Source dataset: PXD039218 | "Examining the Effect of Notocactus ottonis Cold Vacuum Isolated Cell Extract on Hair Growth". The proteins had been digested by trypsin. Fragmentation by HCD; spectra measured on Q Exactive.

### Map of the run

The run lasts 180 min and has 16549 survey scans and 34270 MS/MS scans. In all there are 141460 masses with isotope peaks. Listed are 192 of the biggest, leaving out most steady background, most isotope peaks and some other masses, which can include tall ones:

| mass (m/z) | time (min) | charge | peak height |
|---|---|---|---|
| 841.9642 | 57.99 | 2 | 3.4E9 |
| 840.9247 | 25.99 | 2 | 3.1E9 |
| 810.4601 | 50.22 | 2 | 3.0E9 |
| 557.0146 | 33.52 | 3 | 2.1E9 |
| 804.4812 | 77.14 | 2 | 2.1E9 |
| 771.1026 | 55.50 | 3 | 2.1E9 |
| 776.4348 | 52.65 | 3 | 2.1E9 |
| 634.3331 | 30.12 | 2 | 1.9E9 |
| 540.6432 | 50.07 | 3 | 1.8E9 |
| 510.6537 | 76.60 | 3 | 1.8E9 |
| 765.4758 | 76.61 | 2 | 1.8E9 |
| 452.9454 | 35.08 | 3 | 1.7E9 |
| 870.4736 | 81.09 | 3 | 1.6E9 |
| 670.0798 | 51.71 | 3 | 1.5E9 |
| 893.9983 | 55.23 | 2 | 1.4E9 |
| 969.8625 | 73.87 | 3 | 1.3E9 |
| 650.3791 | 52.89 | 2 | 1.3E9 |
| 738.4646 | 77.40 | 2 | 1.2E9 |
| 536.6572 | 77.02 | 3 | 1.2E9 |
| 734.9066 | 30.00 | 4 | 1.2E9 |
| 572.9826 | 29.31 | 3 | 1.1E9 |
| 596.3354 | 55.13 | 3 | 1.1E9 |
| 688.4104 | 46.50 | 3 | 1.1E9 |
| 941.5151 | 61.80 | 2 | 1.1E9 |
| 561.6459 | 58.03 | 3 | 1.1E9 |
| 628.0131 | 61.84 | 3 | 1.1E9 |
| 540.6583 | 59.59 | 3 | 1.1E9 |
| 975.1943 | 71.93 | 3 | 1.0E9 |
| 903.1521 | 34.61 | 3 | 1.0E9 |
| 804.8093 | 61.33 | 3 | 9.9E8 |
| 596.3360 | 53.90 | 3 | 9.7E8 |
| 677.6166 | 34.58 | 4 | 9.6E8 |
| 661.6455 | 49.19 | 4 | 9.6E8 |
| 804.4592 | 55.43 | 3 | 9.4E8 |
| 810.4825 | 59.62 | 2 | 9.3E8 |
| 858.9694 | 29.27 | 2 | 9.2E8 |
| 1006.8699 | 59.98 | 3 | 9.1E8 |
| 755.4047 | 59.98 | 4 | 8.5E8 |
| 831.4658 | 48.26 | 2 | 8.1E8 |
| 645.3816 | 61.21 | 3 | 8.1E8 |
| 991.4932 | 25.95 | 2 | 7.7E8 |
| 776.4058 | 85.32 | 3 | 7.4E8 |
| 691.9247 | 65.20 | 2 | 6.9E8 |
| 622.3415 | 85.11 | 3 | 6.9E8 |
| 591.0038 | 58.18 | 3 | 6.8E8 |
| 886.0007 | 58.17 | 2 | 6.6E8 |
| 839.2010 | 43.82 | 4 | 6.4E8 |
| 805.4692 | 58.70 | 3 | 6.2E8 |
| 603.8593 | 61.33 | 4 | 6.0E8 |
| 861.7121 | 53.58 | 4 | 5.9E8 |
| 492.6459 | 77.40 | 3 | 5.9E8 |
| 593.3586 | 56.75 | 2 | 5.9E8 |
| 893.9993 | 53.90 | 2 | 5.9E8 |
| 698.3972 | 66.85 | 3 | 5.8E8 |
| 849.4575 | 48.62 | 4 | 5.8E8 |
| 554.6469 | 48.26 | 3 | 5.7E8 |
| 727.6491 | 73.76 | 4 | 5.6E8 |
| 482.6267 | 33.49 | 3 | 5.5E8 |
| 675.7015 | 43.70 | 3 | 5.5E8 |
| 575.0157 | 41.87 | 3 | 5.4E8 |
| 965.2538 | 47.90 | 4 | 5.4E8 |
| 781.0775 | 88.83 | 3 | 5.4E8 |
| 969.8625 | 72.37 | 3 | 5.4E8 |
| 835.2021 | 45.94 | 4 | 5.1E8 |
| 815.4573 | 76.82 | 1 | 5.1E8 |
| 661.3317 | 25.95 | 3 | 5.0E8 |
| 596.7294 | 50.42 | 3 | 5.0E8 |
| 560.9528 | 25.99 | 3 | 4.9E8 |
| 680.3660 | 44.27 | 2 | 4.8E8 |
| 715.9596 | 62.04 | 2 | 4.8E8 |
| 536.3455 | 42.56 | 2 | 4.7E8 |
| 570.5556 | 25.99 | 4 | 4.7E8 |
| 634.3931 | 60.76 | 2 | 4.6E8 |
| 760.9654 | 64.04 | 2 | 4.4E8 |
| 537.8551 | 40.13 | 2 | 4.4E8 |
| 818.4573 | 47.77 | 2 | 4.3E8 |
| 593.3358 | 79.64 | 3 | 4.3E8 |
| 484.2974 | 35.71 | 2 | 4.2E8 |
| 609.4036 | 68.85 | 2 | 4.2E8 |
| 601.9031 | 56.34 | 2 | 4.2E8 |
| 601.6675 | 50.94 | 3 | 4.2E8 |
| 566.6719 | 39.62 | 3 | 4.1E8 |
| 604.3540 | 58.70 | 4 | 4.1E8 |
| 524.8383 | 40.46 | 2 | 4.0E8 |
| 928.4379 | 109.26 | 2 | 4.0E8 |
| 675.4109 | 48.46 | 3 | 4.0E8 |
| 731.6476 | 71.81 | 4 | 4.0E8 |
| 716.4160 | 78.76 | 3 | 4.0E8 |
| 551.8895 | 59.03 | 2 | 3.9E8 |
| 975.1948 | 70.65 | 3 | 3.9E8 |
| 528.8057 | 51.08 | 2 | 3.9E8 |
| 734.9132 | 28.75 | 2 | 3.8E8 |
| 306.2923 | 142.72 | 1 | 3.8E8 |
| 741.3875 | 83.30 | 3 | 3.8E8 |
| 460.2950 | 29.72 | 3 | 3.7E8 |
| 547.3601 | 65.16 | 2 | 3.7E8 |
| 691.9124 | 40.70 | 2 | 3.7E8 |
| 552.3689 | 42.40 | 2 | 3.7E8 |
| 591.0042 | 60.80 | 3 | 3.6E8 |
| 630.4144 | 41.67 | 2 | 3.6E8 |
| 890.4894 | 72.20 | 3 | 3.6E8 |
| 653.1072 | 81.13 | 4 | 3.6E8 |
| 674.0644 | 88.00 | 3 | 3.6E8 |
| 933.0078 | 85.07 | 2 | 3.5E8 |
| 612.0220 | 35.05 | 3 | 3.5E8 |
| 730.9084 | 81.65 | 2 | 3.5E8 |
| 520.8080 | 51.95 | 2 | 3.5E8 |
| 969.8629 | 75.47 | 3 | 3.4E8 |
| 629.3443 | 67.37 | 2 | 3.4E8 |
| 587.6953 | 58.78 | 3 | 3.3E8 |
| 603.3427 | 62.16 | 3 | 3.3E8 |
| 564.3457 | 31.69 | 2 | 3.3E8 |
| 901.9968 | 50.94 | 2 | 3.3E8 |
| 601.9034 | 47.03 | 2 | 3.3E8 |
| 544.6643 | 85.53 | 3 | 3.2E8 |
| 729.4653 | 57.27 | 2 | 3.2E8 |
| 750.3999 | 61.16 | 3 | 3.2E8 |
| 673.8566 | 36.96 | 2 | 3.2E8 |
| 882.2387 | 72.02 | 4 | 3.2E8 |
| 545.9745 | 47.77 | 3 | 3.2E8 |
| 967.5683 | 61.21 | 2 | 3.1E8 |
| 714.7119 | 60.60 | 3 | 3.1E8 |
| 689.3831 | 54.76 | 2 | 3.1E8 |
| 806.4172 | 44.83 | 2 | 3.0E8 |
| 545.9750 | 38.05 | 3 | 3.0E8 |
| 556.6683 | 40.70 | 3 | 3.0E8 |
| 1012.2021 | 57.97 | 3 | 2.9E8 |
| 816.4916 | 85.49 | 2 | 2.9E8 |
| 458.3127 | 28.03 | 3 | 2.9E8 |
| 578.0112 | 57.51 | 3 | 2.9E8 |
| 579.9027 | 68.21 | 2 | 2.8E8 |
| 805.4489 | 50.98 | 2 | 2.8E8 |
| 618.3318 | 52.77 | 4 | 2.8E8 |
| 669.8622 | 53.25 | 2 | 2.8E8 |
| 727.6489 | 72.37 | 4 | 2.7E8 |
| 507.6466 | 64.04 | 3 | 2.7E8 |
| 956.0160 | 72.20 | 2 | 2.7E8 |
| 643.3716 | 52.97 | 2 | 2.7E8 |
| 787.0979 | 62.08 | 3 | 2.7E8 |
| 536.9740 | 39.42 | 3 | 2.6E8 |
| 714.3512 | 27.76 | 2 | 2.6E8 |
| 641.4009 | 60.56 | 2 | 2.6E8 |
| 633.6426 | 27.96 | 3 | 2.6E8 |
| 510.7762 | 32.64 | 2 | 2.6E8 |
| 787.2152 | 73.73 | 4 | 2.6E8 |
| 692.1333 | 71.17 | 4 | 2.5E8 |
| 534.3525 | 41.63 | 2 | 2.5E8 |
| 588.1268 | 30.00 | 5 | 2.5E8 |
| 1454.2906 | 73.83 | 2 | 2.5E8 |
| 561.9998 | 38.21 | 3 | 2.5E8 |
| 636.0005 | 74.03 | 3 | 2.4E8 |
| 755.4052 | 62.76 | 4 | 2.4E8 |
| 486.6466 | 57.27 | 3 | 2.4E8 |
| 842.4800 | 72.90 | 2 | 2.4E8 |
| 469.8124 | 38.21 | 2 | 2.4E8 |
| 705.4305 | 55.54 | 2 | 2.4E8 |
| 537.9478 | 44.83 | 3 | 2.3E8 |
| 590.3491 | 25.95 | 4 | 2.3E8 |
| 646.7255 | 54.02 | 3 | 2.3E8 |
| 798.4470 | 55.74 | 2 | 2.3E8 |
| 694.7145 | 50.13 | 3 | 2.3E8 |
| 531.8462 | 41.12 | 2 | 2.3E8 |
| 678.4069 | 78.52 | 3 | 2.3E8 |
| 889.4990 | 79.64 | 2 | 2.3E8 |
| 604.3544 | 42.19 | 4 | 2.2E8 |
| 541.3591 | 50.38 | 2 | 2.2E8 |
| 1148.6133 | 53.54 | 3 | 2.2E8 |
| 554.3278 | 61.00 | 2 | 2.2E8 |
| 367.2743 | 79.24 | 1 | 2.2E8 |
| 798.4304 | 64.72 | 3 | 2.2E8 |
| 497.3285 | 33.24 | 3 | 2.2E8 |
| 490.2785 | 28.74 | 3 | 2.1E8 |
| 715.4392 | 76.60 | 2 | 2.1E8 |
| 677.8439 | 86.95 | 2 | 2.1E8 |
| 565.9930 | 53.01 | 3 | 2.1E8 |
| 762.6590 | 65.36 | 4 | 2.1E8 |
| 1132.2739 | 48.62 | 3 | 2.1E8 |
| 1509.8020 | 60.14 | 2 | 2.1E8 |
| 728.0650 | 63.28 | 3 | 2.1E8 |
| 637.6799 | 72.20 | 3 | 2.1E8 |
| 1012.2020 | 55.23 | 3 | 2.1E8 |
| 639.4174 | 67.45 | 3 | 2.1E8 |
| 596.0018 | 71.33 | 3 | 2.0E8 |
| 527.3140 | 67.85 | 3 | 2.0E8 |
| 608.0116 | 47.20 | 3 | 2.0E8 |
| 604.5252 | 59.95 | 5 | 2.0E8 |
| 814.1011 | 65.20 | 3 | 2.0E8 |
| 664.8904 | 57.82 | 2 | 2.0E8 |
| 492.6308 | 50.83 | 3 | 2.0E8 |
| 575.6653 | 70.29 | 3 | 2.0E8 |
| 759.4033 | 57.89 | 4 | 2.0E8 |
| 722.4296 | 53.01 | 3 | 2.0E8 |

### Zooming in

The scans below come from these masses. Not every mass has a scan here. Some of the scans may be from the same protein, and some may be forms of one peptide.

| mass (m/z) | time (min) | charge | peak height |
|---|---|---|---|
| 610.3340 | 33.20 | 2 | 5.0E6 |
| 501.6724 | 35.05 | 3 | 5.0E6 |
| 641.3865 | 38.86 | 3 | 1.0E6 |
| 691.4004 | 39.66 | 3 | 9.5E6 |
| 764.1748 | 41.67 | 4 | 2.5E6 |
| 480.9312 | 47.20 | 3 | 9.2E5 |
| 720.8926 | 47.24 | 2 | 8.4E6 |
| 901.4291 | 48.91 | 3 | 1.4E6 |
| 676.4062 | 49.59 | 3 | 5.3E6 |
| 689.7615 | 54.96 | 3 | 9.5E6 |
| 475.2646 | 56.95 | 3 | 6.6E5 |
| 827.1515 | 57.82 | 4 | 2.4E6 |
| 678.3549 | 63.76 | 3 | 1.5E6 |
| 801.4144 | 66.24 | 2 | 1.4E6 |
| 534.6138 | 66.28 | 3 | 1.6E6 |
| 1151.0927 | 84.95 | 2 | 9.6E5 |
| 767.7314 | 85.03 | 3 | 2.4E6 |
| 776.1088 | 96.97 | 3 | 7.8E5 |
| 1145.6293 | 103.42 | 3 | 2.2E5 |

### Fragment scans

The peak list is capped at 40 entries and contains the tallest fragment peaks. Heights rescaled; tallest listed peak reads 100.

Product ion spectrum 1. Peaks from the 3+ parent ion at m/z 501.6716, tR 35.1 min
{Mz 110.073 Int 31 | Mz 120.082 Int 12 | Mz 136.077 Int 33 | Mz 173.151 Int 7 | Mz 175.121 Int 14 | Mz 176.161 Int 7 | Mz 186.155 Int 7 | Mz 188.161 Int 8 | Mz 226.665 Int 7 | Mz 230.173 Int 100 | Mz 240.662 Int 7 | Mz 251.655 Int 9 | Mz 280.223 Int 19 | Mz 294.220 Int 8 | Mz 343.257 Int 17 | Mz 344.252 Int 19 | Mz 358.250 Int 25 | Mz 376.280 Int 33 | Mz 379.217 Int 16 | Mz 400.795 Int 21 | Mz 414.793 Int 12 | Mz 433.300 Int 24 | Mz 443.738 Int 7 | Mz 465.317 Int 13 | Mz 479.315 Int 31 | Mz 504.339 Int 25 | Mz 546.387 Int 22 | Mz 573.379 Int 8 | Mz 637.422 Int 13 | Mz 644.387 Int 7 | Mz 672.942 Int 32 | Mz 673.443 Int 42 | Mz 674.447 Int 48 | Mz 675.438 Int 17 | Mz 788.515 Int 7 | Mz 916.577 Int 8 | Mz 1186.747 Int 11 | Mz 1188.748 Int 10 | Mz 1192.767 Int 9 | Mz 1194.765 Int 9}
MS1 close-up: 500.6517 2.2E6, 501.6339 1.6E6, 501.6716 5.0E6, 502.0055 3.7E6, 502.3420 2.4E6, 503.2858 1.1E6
What each peak is: 376.28 y1; 433.30 y2; 546.39 y3; 788.52 y5; 916.58 y6; 294.22 b1(2+); 358.25 b2(2+); 414.79 b3(2+); 479.32 b4(2+); 230.17 whole tag
Proposed peptide: [TMT6plex]-K[TMT6plex]QLELGK[TMT6plex]
Conf.: 0.99

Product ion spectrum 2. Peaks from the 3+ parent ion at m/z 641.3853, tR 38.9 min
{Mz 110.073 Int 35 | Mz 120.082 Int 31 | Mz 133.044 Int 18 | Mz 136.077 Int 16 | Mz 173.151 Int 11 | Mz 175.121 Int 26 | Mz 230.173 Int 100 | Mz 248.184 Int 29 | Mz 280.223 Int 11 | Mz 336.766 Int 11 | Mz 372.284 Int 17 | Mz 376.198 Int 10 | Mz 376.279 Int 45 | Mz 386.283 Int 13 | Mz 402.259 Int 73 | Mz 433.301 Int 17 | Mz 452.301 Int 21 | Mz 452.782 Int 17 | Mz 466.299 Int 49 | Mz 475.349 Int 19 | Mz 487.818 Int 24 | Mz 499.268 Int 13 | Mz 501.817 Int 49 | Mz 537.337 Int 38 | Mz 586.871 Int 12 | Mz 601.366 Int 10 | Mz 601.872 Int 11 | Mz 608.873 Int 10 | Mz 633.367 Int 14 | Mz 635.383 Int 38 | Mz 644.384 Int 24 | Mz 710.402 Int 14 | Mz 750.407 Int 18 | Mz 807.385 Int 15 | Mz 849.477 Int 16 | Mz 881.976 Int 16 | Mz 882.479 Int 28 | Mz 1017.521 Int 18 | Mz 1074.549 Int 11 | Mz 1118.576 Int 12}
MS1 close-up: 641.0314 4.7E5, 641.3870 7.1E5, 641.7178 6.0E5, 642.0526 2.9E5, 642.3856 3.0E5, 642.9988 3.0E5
What each peak is: 376.28 y1; 475.35 y2; 635.38 y3; 750.41 y4; 849.48 y5; 386.28 b3(2+); 466.30 b4(2+); 501.82 b5(2+); 537.34 b6(2+); 586.87 b7(2+); 644.38 b8(2+); 133.04 imm C(cam); 230.17 whole tag
Proposed peptide: [TMT6plex]-K[TMT6plex]IAC[Carbamidomethyl]AAVDC[Carbamidomethyl]VK[TMT6plex]
Conf.: 0.99

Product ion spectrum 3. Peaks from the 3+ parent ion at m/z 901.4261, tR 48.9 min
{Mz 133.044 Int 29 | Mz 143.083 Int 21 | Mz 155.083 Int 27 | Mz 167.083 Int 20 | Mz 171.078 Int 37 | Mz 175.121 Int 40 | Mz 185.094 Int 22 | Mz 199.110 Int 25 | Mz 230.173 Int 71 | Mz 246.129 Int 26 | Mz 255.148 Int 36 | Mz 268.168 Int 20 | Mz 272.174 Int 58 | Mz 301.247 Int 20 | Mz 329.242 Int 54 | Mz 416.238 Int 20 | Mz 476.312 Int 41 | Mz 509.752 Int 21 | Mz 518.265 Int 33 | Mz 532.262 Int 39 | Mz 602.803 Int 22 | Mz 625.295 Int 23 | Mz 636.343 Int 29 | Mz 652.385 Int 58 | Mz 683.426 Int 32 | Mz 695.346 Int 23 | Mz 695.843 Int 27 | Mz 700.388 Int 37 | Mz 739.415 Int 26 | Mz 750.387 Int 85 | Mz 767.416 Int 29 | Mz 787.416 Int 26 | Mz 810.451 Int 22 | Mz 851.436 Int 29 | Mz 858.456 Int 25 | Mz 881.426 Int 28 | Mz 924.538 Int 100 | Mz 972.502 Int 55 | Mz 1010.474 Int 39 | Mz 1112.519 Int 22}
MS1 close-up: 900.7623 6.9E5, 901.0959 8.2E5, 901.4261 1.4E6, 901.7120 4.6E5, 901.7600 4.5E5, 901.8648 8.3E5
What each peak is: nothing assigned
Proposed peptide: no reliable match

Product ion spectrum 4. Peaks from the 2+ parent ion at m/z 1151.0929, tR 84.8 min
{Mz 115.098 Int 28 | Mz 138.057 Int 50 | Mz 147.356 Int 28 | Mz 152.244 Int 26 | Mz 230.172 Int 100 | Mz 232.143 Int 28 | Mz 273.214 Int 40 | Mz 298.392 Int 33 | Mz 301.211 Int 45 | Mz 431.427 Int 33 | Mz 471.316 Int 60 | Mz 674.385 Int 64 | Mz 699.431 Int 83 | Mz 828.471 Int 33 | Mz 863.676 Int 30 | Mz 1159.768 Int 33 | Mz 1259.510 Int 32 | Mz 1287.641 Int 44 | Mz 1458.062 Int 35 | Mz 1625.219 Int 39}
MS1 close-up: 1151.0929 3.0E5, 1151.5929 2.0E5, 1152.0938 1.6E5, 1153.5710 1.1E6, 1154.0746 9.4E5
What each peak is: 232.14 y2; 674.39 y6; 1287.64 y12; 301.21 b1; 471.32 b3; 699.43 b5; 828.47 b6; 273.21 a1; 230.17 whole tag
Proposed peptide: [TMT6plex]-ALGLDEGEPAGSWDLTVEGR
Conf.: 0.90

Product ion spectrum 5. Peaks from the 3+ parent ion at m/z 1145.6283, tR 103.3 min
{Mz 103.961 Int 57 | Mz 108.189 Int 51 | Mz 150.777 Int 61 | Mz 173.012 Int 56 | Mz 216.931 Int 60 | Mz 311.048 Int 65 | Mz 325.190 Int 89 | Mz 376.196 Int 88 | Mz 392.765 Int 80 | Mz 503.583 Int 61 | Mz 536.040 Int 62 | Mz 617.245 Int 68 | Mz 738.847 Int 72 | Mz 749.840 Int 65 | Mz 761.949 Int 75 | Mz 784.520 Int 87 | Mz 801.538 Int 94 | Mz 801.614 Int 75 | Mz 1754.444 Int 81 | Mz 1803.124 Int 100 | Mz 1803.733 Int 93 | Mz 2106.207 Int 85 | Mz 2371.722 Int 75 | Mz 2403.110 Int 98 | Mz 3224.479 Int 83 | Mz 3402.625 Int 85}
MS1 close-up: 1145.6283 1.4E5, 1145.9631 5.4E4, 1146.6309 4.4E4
What each peak is: nothing assigned
Proposed peptide: unassigned

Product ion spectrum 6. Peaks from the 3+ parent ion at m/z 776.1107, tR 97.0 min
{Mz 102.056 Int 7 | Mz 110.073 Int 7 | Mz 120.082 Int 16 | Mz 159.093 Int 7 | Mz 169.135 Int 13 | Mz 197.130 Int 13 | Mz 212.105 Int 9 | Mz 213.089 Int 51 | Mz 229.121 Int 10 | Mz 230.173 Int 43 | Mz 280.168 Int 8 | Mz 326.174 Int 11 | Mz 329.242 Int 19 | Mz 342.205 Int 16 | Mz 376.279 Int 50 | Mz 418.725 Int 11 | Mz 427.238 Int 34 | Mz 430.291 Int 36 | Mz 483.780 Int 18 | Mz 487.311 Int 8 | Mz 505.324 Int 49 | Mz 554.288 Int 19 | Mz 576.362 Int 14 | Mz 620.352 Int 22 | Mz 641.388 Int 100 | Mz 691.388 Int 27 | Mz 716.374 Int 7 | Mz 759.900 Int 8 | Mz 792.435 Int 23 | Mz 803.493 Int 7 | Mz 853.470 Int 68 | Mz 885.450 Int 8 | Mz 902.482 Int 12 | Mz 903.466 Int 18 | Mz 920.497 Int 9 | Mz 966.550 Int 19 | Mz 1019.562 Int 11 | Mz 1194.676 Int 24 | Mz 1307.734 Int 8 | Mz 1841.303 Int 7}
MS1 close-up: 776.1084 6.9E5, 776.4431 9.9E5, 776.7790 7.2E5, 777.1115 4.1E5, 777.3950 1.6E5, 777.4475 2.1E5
What each peak is: 376.28 y1; 505.32 y2; 620.35 y3; 691.39 y4; 792.44 y5; 920.50 y6; 1019.56 y7; 329.24 b1; 430.29 b2; 641.39 b4; 853.47 b6; 966.55 b7; 1194.68 b9; 487.31 y2-H2O; 902.48 y6-H2O; 903.47 y6-NH3; 212.11 int(PN); 213.09 int(PD); 229.12 int(DL); 326.17 int(PDL); 342.21 int(DLL); 554.29 int(PDLLD); 102.06 imm E; 230.17 whole tag
Proposed peptide: [TMT6plex]-VTPNPDLLDLVQTADEK[TMT6plex]
Conf.: 0.99

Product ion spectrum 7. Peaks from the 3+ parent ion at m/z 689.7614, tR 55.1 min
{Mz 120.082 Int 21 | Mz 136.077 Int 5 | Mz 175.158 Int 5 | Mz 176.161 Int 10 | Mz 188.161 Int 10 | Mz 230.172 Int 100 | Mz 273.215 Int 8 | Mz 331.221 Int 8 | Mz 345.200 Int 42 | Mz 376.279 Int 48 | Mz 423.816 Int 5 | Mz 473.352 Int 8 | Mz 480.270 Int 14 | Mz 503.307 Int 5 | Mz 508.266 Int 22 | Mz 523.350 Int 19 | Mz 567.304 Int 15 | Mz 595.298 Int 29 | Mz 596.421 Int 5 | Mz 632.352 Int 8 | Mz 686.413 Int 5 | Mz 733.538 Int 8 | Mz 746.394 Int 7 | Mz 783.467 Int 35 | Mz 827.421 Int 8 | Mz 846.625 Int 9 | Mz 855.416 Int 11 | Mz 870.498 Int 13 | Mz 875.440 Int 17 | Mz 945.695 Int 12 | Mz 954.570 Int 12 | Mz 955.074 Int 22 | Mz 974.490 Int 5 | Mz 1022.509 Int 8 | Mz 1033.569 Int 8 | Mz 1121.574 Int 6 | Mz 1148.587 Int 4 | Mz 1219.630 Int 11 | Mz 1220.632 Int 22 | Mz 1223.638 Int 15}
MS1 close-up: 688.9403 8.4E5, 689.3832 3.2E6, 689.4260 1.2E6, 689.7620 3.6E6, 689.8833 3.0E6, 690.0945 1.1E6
What each peak is: 376.28 y1; 733.54 y2; 846.63 y3; 423.82 y3(2+); 945.70 y4; 473.35 y4(2+); 596.42 y6(2+); 331.22 b1; 503.31 b3; 632.35 b4; 746.39 b5; 875.44 b6; 1022.51 b7; 1121.57 b8; 120.08 imm F; 230.17 whole tag
Proposed peptide: [TMT6plex]-TTAENEFVVLK[TMT6plex]K[TMT6plex] selected as M+1
Conf.: 0.99

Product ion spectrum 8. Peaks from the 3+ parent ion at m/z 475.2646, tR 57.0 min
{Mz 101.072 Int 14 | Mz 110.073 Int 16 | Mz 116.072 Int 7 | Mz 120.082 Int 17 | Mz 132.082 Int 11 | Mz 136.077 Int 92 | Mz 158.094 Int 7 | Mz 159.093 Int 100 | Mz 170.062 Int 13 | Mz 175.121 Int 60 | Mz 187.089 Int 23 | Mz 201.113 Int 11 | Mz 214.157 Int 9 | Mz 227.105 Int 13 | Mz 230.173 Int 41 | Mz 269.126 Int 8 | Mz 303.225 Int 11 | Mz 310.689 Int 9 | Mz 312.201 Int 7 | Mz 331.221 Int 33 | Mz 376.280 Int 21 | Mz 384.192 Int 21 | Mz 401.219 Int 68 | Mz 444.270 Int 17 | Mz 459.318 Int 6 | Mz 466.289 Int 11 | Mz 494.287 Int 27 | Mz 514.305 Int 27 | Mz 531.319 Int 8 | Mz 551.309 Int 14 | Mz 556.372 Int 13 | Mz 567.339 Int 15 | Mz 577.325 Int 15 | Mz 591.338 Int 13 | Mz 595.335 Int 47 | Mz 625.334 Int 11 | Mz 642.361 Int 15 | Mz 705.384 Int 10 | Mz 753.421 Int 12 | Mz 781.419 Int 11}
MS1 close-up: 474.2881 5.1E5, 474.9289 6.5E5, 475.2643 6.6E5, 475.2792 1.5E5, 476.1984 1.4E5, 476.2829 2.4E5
What each peak is: 175.12 y1; 401.22 y3; 201.11 y3(2+); 514.31 y4; 642.36 y5; 331.22 b1; 494.29 b2; 595.34 b3; 781.42 b4; 158.09 y1-NH3; 384.19 y3-NH3; 625.33 y5-NH3; 577.33 b3-H2O; 303.23 a1; 466.29 a2; 567.34 a3; 753.42 a4; 227.11 int(PE); 101.07 imm Q; 136.08 imm Y; 159.09 imm W; 230.17 whole tag
Proposed peptide: [TMT6plex]-TYTWQIPER selected as M+1
Conf.: 0.99

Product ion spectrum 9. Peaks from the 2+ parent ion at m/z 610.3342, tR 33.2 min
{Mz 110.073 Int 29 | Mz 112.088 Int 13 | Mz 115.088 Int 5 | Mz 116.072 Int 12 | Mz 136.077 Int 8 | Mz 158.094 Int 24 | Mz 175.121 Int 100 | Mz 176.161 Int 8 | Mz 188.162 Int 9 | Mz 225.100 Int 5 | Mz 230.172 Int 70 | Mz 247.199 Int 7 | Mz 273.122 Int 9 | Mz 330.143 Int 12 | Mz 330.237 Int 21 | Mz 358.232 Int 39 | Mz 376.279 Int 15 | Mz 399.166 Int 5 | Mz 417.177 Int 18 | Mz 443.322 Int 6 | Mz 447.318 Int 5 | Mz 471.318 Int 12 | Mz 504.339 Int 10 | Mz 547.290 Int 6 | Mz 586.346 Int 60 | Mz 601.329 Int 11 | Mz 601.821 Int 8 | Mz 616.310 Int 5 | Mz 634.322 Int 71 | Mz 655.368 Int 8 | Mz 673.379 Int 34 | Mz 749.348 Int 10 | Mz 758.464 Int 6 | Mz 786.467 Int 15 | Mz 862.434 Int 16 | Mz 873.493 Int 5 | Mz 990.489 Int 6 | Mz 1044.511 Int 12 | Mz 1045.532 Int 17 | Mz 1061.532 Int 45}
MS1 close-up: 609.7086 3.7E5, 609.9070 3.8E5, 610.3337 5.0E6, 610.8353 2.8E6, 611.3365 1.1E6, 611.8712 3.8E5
What each peak is: 175.12 y1; 547.29 y5; 634.32 y6; 749.35 y7; 862.43 y8; 358.23 b1; 471.32 b2; 586.35 b3; 673.38 b4; 786.47 b5; 873.49 b6; 158.09 y1-NH3; 273.12 y2-NH3; 330.14 y3-NH3; 417.18 y4-NH3; 616.31 y6-H2O; 655.37 b4-H2O; 330.24 a1; 443.32 a2; 758.46 a5; 601.33 prec-H2O(2+); 601.82 prec-NH3(2+); 112.09 imm R-NH3; 230.17 whole tag
Proposed peptide: [TMT6plex]-QLDSLSGDR
Conf.: 0.99

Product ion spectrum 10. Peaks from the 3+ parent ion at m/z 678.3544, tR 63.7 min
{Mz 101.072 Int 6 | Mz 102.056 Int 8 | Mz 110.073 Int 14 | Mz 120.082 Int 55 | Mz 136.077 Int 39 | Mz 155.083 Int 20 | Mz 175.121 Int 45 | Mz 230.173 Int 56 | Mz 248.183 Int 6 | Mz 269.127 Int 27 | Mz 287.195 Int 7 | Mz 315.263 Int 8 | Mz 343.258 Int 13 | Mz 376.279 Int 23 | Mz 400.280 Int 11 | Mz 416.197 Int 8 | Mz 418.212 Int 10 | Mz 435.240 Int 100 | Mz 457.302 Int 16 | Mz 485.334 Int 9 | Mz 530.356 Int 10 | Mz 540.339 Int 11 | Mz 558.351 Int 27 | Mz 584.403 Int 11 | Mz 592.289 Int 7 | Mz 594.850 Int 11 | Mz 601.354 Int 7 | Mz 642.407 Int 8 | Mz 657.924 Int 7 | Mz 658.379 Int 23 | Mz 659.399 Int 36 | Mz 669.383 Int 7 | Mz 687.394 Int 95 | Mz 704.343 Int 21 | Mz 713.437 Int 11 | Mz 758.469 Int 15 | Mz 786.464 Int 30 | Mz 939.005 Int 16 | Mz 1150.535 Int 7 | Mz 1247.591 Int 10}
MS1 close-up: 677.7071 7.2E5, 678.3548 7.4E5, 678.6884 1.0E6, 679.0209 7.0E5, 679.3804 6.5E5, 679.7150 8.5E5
What each peak is: 175.12 y1; 435.24 y3; 704.34 y6; 1150.54 y10; 1247.59 y11; 287.20 b1; 400.28 b2; 457.30 b3; 558.35 b4; 687.39 b5; 786.46 b6; 418.21 y3-NH3; 540.34 b4-H2O; 669.38 b5-H2O; 530.36 a4; 659.40 a5; 758.47 a6; 155.08 int(PG); 269.13 int(PGN); 416.20 int(PGNF); 101.07 imm Q; 102.06 imm E; 120.08 imm F; 136.08 imm Y; 230.17 whole tag
Proposed peptide: [TMT6plex]-GLGTEVPGNFQGPDPYR
Conf.: 0.99

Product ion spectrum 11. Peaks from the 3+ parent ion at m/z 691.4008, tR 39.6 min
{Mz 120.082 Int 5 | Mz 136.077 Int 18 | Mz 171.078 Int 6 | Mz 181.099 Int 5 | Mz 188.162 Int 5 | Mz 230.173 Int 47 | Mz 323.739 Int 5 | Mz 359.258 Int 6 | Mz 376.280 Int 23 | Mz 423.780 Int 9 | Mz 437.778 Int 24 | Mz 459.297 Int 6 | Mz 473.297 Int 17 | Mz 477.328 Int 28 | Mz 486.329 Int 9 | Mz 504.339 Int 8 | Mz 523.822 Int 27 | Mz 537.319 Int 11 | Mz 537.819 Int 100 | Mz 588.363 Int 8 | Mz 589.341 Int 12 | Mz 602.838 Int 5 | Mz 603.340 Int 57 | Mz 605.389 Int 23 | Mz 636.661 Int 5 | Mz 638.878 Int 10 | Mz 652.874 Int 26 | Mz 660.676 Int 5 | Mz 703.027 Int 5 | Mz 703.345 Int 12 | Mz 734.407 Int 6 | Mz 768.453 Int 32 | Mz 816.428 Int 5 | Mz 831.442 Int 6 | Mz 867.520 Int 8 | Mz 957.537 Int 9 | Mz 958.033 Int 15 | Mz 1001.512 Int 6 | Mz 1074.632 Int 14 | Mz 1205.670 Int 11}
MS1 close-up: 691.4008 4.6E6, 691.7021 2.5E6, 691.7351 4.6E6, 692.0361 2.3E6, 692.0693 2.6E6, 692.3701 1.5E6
What each peak is: 376.28 y1; 477.33 y2; 605.39 y3; 768.45 y4; 867.52 y5; 437.78 b4(2+); 473.30 b5(2+); 1074.63 b6; 537.82 b6(2+); 1205.67 b7; 603.34 b7(2+); 652.87 b8(2+); 734.41 b9(2+); 588.36 y3-NH3; 136.08 imm Y; 230.17 whole tag
Proposed peptide: [TMT6plex]-SK[TMT6plex]AEAEMVYQTK[TMT6plex]
Conf.: 0.99

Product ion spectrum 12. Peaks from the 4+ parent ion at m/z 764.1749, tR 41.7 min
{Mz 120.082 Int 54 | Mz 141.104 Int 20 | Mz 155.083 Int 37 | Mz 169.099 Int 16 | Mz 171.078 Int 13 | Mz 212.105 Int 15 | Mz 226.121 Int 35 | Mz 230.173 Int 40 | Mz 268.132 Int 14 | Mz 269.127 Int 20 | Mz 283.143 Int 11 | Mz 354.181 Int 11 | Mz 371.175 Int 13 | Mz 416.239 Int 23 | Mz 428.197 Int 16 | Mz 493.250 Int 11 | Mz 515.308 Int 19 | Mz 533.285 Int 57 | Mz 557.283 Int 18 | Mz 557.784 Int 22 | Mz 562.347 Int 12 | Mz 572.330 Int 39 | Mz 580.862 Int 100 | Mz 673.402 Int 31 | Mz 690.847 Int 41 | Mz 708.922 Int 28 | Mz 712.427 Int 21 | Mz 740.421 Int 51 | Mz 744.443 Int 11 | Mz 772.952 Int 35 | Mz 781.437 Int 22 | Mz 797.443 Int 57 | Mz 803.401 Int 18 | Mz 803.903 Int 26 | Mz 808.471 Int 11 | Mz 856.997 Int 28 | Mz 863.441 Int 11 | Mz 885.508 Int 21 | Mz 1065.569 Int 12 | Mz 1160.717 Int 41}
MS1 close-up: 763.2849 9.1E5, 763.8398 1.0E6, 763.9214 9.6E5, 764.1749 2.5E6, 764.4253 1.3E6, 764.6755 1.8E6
What each peak is: 562.35 y3; 740.42 b6; 797.44 b7
Proposed peptide: [TMT6plex]-GPDGLAGDQGGHGAK[TMT6plex]GEK[TMT6plex]GNQ[Deamidated]GK[TMT6plex] selected as M+1
Conf.: 0.20
Other candidates: [TMT6plex]-GPDGLAGDQGGHGAK[TMT6plex]GEK[TMT6plex]GN[Deamidated]QGK[TMT6plex] selected as M+1 (prob. 0.05)

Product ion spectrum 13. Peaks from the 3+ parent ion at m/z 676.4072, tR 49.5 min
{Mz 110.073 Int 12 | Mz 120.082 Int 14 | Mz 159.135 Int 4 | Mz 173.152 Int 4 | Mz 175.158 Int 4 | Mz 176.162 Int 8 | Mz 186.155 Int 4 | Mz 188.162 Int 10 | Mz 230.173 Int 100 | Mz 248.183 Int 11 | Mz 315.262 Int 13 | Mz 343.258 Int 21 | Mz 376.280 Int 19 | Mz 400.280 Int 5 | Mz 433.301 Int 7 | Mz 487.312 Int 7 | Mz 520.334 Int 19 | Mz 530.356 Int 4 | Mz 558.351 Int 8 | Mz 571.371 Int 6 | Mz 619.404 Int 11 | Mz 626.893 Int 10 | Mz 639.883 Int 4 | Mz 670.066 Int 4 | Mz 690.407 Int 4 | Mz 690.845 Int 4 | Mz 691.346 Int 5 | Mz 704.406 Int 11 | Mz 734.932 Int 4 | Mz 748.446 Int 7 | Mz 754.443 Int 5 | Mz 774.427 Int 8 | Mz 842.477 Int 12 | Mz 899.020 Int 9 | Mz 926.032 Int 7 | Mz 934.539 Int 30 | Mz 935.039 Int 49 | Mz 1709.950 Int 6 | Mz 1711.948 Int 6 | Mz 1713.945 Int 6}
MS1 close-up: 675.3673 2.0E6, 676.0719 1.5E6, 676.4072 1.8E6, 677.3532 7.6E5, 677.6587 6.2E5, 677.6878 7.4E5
What each peak is: 376.28 y1; 433.30 y2; 520.33 y3; 619.40 y4; 748.45 y5; 626.89 y7(2+); 734.93 y9(2+); 842.48 y12(2+); 343.26 b1; 400.28 b2; 487.31 b3; 558.35 b4; 774.43 b6; 639.88 b8(2+); 704.41 b9(2+); 315.26 a1; 530.36 a4; 670.07 prec-H2O(3+); 120.08 imm F; 230.17 whole tag
Proposed peptide: [TMT6plex]-LGSASEFK[TMT6plex]EVSGK[TMT6plex] selected as M+1
Conf.: 0.99

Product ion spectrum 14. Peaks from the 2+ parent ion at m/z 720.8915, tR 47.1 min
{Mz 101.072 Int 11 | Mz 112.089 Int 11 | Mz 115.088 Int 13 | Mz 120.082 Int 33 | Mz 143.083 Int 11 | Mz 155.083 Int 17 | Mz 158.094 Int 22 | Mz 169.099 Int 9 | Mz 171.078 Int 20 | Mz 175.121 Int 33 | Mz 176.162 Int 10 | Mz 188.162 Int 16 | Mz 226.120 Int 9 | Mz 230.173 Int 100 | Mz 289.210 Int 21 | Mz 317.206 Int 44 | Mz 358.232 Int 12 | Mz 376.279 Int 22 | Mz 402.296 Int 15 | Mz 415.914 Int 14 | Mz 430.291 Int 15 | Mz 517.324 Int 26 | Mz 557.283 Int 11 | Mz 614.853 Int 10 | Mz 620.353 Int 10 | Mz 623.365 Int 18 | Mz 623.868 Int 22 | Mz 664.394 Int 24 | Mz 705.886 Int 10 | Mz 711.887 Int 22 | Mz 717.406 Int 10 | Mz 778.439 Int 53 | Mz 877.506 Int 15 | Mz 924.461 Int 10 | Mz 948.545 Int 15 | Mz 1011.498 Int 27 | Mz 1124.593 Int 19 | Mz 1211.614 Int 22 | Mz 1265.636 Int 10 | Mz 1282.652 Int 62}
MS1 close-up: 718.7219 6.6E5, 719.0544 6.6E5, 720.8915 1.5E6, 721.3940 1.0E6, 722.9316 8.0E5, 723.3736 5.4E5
What each peak is: 175.12 y1; 924.46 y9; 1011.50 y10; 317.21 b1; 430.29 b2; 517.32 b3; 664.39 b4; 778.44 b5; 877.51 b6; 948.55 b7; 158.09 y1-NH3; 289.21 a1; 402.30 a2; 711.89 prec-H2O(2+); 112.09 imm R-NH3; 120.08 imm F; 230.17 whole tag
Proposed peptide: [TMT6plex]-SISFNVASSSGR
Conf.: 0.99

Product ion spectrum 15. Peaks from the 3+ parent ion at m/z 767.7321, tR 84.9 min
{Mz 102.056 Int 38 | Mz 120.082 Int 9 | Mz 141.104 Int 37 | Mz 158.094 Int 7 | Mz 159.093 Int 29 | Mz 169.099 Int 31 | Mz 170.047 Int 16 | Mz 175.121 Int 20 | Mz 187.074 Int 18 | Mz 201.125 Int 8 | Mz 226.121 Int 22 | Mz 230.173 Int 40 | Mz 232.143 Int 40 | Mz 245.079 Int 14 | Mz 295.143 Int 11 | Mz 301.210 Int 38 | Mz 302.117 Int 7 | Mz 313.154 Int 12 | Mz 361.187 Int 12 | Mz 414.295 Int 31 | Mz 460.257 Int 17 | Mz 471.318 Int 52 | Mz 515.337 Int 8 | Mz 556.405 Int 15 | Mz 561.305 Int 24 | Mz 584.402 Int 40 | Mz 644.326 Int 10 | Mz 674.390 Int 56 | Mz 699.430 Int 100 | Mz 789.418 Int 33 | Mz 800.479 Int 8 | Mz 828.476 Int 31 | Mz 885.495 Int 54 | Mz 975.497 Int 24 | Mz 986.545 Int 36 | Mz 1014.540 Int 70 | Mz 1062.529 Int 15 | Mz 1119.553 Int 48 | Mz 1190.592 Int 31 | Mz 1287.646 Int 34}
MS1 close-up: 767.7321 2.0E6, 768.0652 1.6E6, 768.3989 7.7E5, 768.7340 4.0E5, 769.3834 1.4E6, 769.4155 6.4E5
The same neutral mass as scan 4, in a different charge state and at about the same time. Shared peaks include scan 4's b1, b3, b5, b6, y2, y6 and y12.
What each peak is: 175.12 y1; 232.14 y2; 361.19 y3; 460.26 y4; 561.31 y5; 674.39 y6; 789.42 y7; 975.50 y8; 1062.53 y9; 1119.55 y10; 1190.59 y11; 1287.65 y12; 644.33 y12(2+); 301.21 b1; 414.30 b2; 471.32 b3; 584.40 b4; 699.43 b5; 828.48 b6; 885.50 b7; 1014.54 b8; 158.09 y1-NH3; 556.41 a4; 800.48 a6; 986.55 a8; 141.10 int(PA-CO); 169.10 int(PA); 187.07 int(EG); 201.13 int(TV); 226.12 int(PAG); 245.08 int(DE); 302.12 int(WD); 313.15 int(PAGS); 102.06 imm E; 159.09 imm W; 230.17 whole tag
Proposed peptide: [TMT6plex]-ALGLDEGEPAGSWDLTVEGR
Conf.: 0.99

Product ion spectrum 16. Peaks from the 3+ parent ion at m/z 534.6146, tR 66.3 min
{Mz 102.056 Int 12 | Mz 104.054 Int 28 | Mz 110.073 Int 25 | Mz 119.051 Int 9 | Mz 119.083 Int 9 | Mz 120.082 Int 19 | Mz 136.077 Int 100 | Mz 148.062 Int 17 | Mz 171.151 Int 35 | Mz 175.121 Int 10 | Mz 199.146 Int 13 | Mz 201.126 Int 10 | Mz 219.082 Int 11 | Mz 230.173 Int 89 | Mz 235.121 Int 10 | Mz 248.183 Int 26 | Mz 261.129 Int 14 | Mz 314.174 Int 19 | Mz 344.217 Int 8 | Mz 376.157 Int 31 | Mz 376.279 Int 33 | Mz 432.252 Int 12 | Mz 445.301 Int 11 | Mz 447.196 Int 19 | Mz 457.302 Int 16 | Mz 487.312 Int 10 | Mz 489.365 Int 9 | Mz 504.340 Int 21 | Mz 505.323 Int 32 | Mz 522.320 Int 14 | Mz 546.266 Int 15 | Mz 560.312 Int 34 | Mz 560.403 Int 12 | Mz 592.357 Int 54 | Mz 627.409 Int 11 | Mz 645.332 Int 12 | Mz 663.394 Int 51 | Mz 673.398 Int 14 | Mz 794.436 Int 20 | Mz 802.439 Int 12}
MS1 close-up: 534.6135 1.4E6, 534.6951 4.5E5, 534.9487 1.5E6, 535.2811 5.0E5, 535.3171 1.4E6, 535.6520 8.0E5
What each peak is: 148.06 y1; 505.32 y2; 592.36 y3; 663.39 y4; 794.44 y5; 199.15 b2; 314.17 b3; 645.33 b6; 487.31 y2-H2O; 171.15 a2; 219.08 int(M[Oxidation]A); 261.13 int(LM[Oxidation]); 376.16 int(DLM[Oxidation]); 445.30 int(SK[TMT6plex]); 447.20 int(DLM[Oxidation]A); 102.06 imm E; 104.05 imm M; 136.08 imm Y; 230.17 whole tag
Proposed peptide: VVDLM[Oxidation]AYMASK[TMT6plex]E
Conf.: 0.99

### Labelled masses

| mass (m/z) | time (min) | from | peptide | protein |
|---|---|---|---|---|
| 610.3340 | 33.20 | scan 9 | [TMT6plex]-QLDSLSGDR | Krt73 (or a close relative) |
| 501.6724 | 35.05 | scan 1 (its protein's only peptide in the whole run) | [TMT6plex]-K[TMT6plex]QLELGK[TMT6plex] | Orm1 (rests on one peptide) |
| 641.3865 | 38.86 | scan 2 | [TMT6plex]-K[TMT6plex]IAC[Carbamidomethyl]AAVDC[Carbamidomethyl]VK[TMT6plex] | Pdia5 |
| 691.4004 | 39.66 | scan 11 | [TMT6plex]-SK[TMT6plex]AEAEMVYQTK[TMT6plex] | Krt73 (or a close relative) |
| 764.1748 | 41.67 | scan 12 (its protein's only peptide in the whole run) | [TMT6plex]-GPDGLAGDQGGHGAK[TMT6plex]GEK[TMT6plex]GNQ[Deamidated]GK[TMT6plex] selected as M+1 (only a guess) | Col24a1, if the peptide is right (rests on one peptide) |
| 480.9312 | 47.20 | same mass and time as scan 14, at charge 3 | [TMT6plex]-SISFNVASSSGR | Krt73 (or a close relative) |
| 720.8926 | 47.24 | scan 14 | [TMT6plex]-SISFNVASSSGR | Krt73 (or a close relative) |
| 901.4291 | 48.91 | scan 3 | no label | - |
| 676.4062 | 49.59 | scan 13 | [TMT6plex]-LGSASEFK[TMT6plex]EVSGK[TMT6plex] selected as M+1 | Krt73 (or a close relative) |
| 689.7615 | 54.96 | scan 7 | [TMT6plex]-TTAENEFVVLK[TMT6plex]K[TMT6plex] selected as M+1 | Krt73 (or a close relative) |
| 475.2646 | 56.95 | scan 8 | [TMT6plex]-TYTWQIPER selected as M+1 | Cp |
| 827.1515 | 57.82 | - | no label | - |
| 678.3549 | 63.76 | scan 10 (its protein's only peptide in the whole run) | [TMT6plex]-GLGTEVPGNFQGPDPYR | Tmem205 (rests on one peptide) |
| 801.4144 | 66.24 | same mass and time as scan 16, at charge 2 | VVDLM[Oxidation]AYMASK[TMT6plex]E | Gapdh |
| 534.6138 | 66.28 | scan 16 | VVDLM[Oxidation]AYMASK[TMT6plex]E | Gapdh |
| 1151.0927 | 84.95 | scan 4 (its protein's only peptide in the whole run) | [TMT6plex]-ALGLDEGEPAGSWDLTVEGR | Cpn2 (rests on one peptide) |
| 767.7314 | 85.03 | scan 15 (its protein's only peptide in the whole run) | [TMT6plex]-ALGLDEGEPAGSWDLTVEGR | Cpn2 (rests on one peptide) |
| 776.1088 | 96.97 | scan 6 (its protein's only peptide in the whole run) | [TMT6plex]-VTPNPDLLDLVQTADEK[TMT6plex] | Synpo (rests on one peptide) |
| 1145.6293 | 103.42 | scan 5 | no label | - |

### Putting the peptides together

- Scans 7, 9, 11, 13 and 14: 5 peptides of Keratin, type II cytoskeletal 73 (Krt73, Q6NXH9, Mus musculus). These scans cover residues 55-66, 192-200, 229-240, 316-327 and 514-526 of its 539 residues.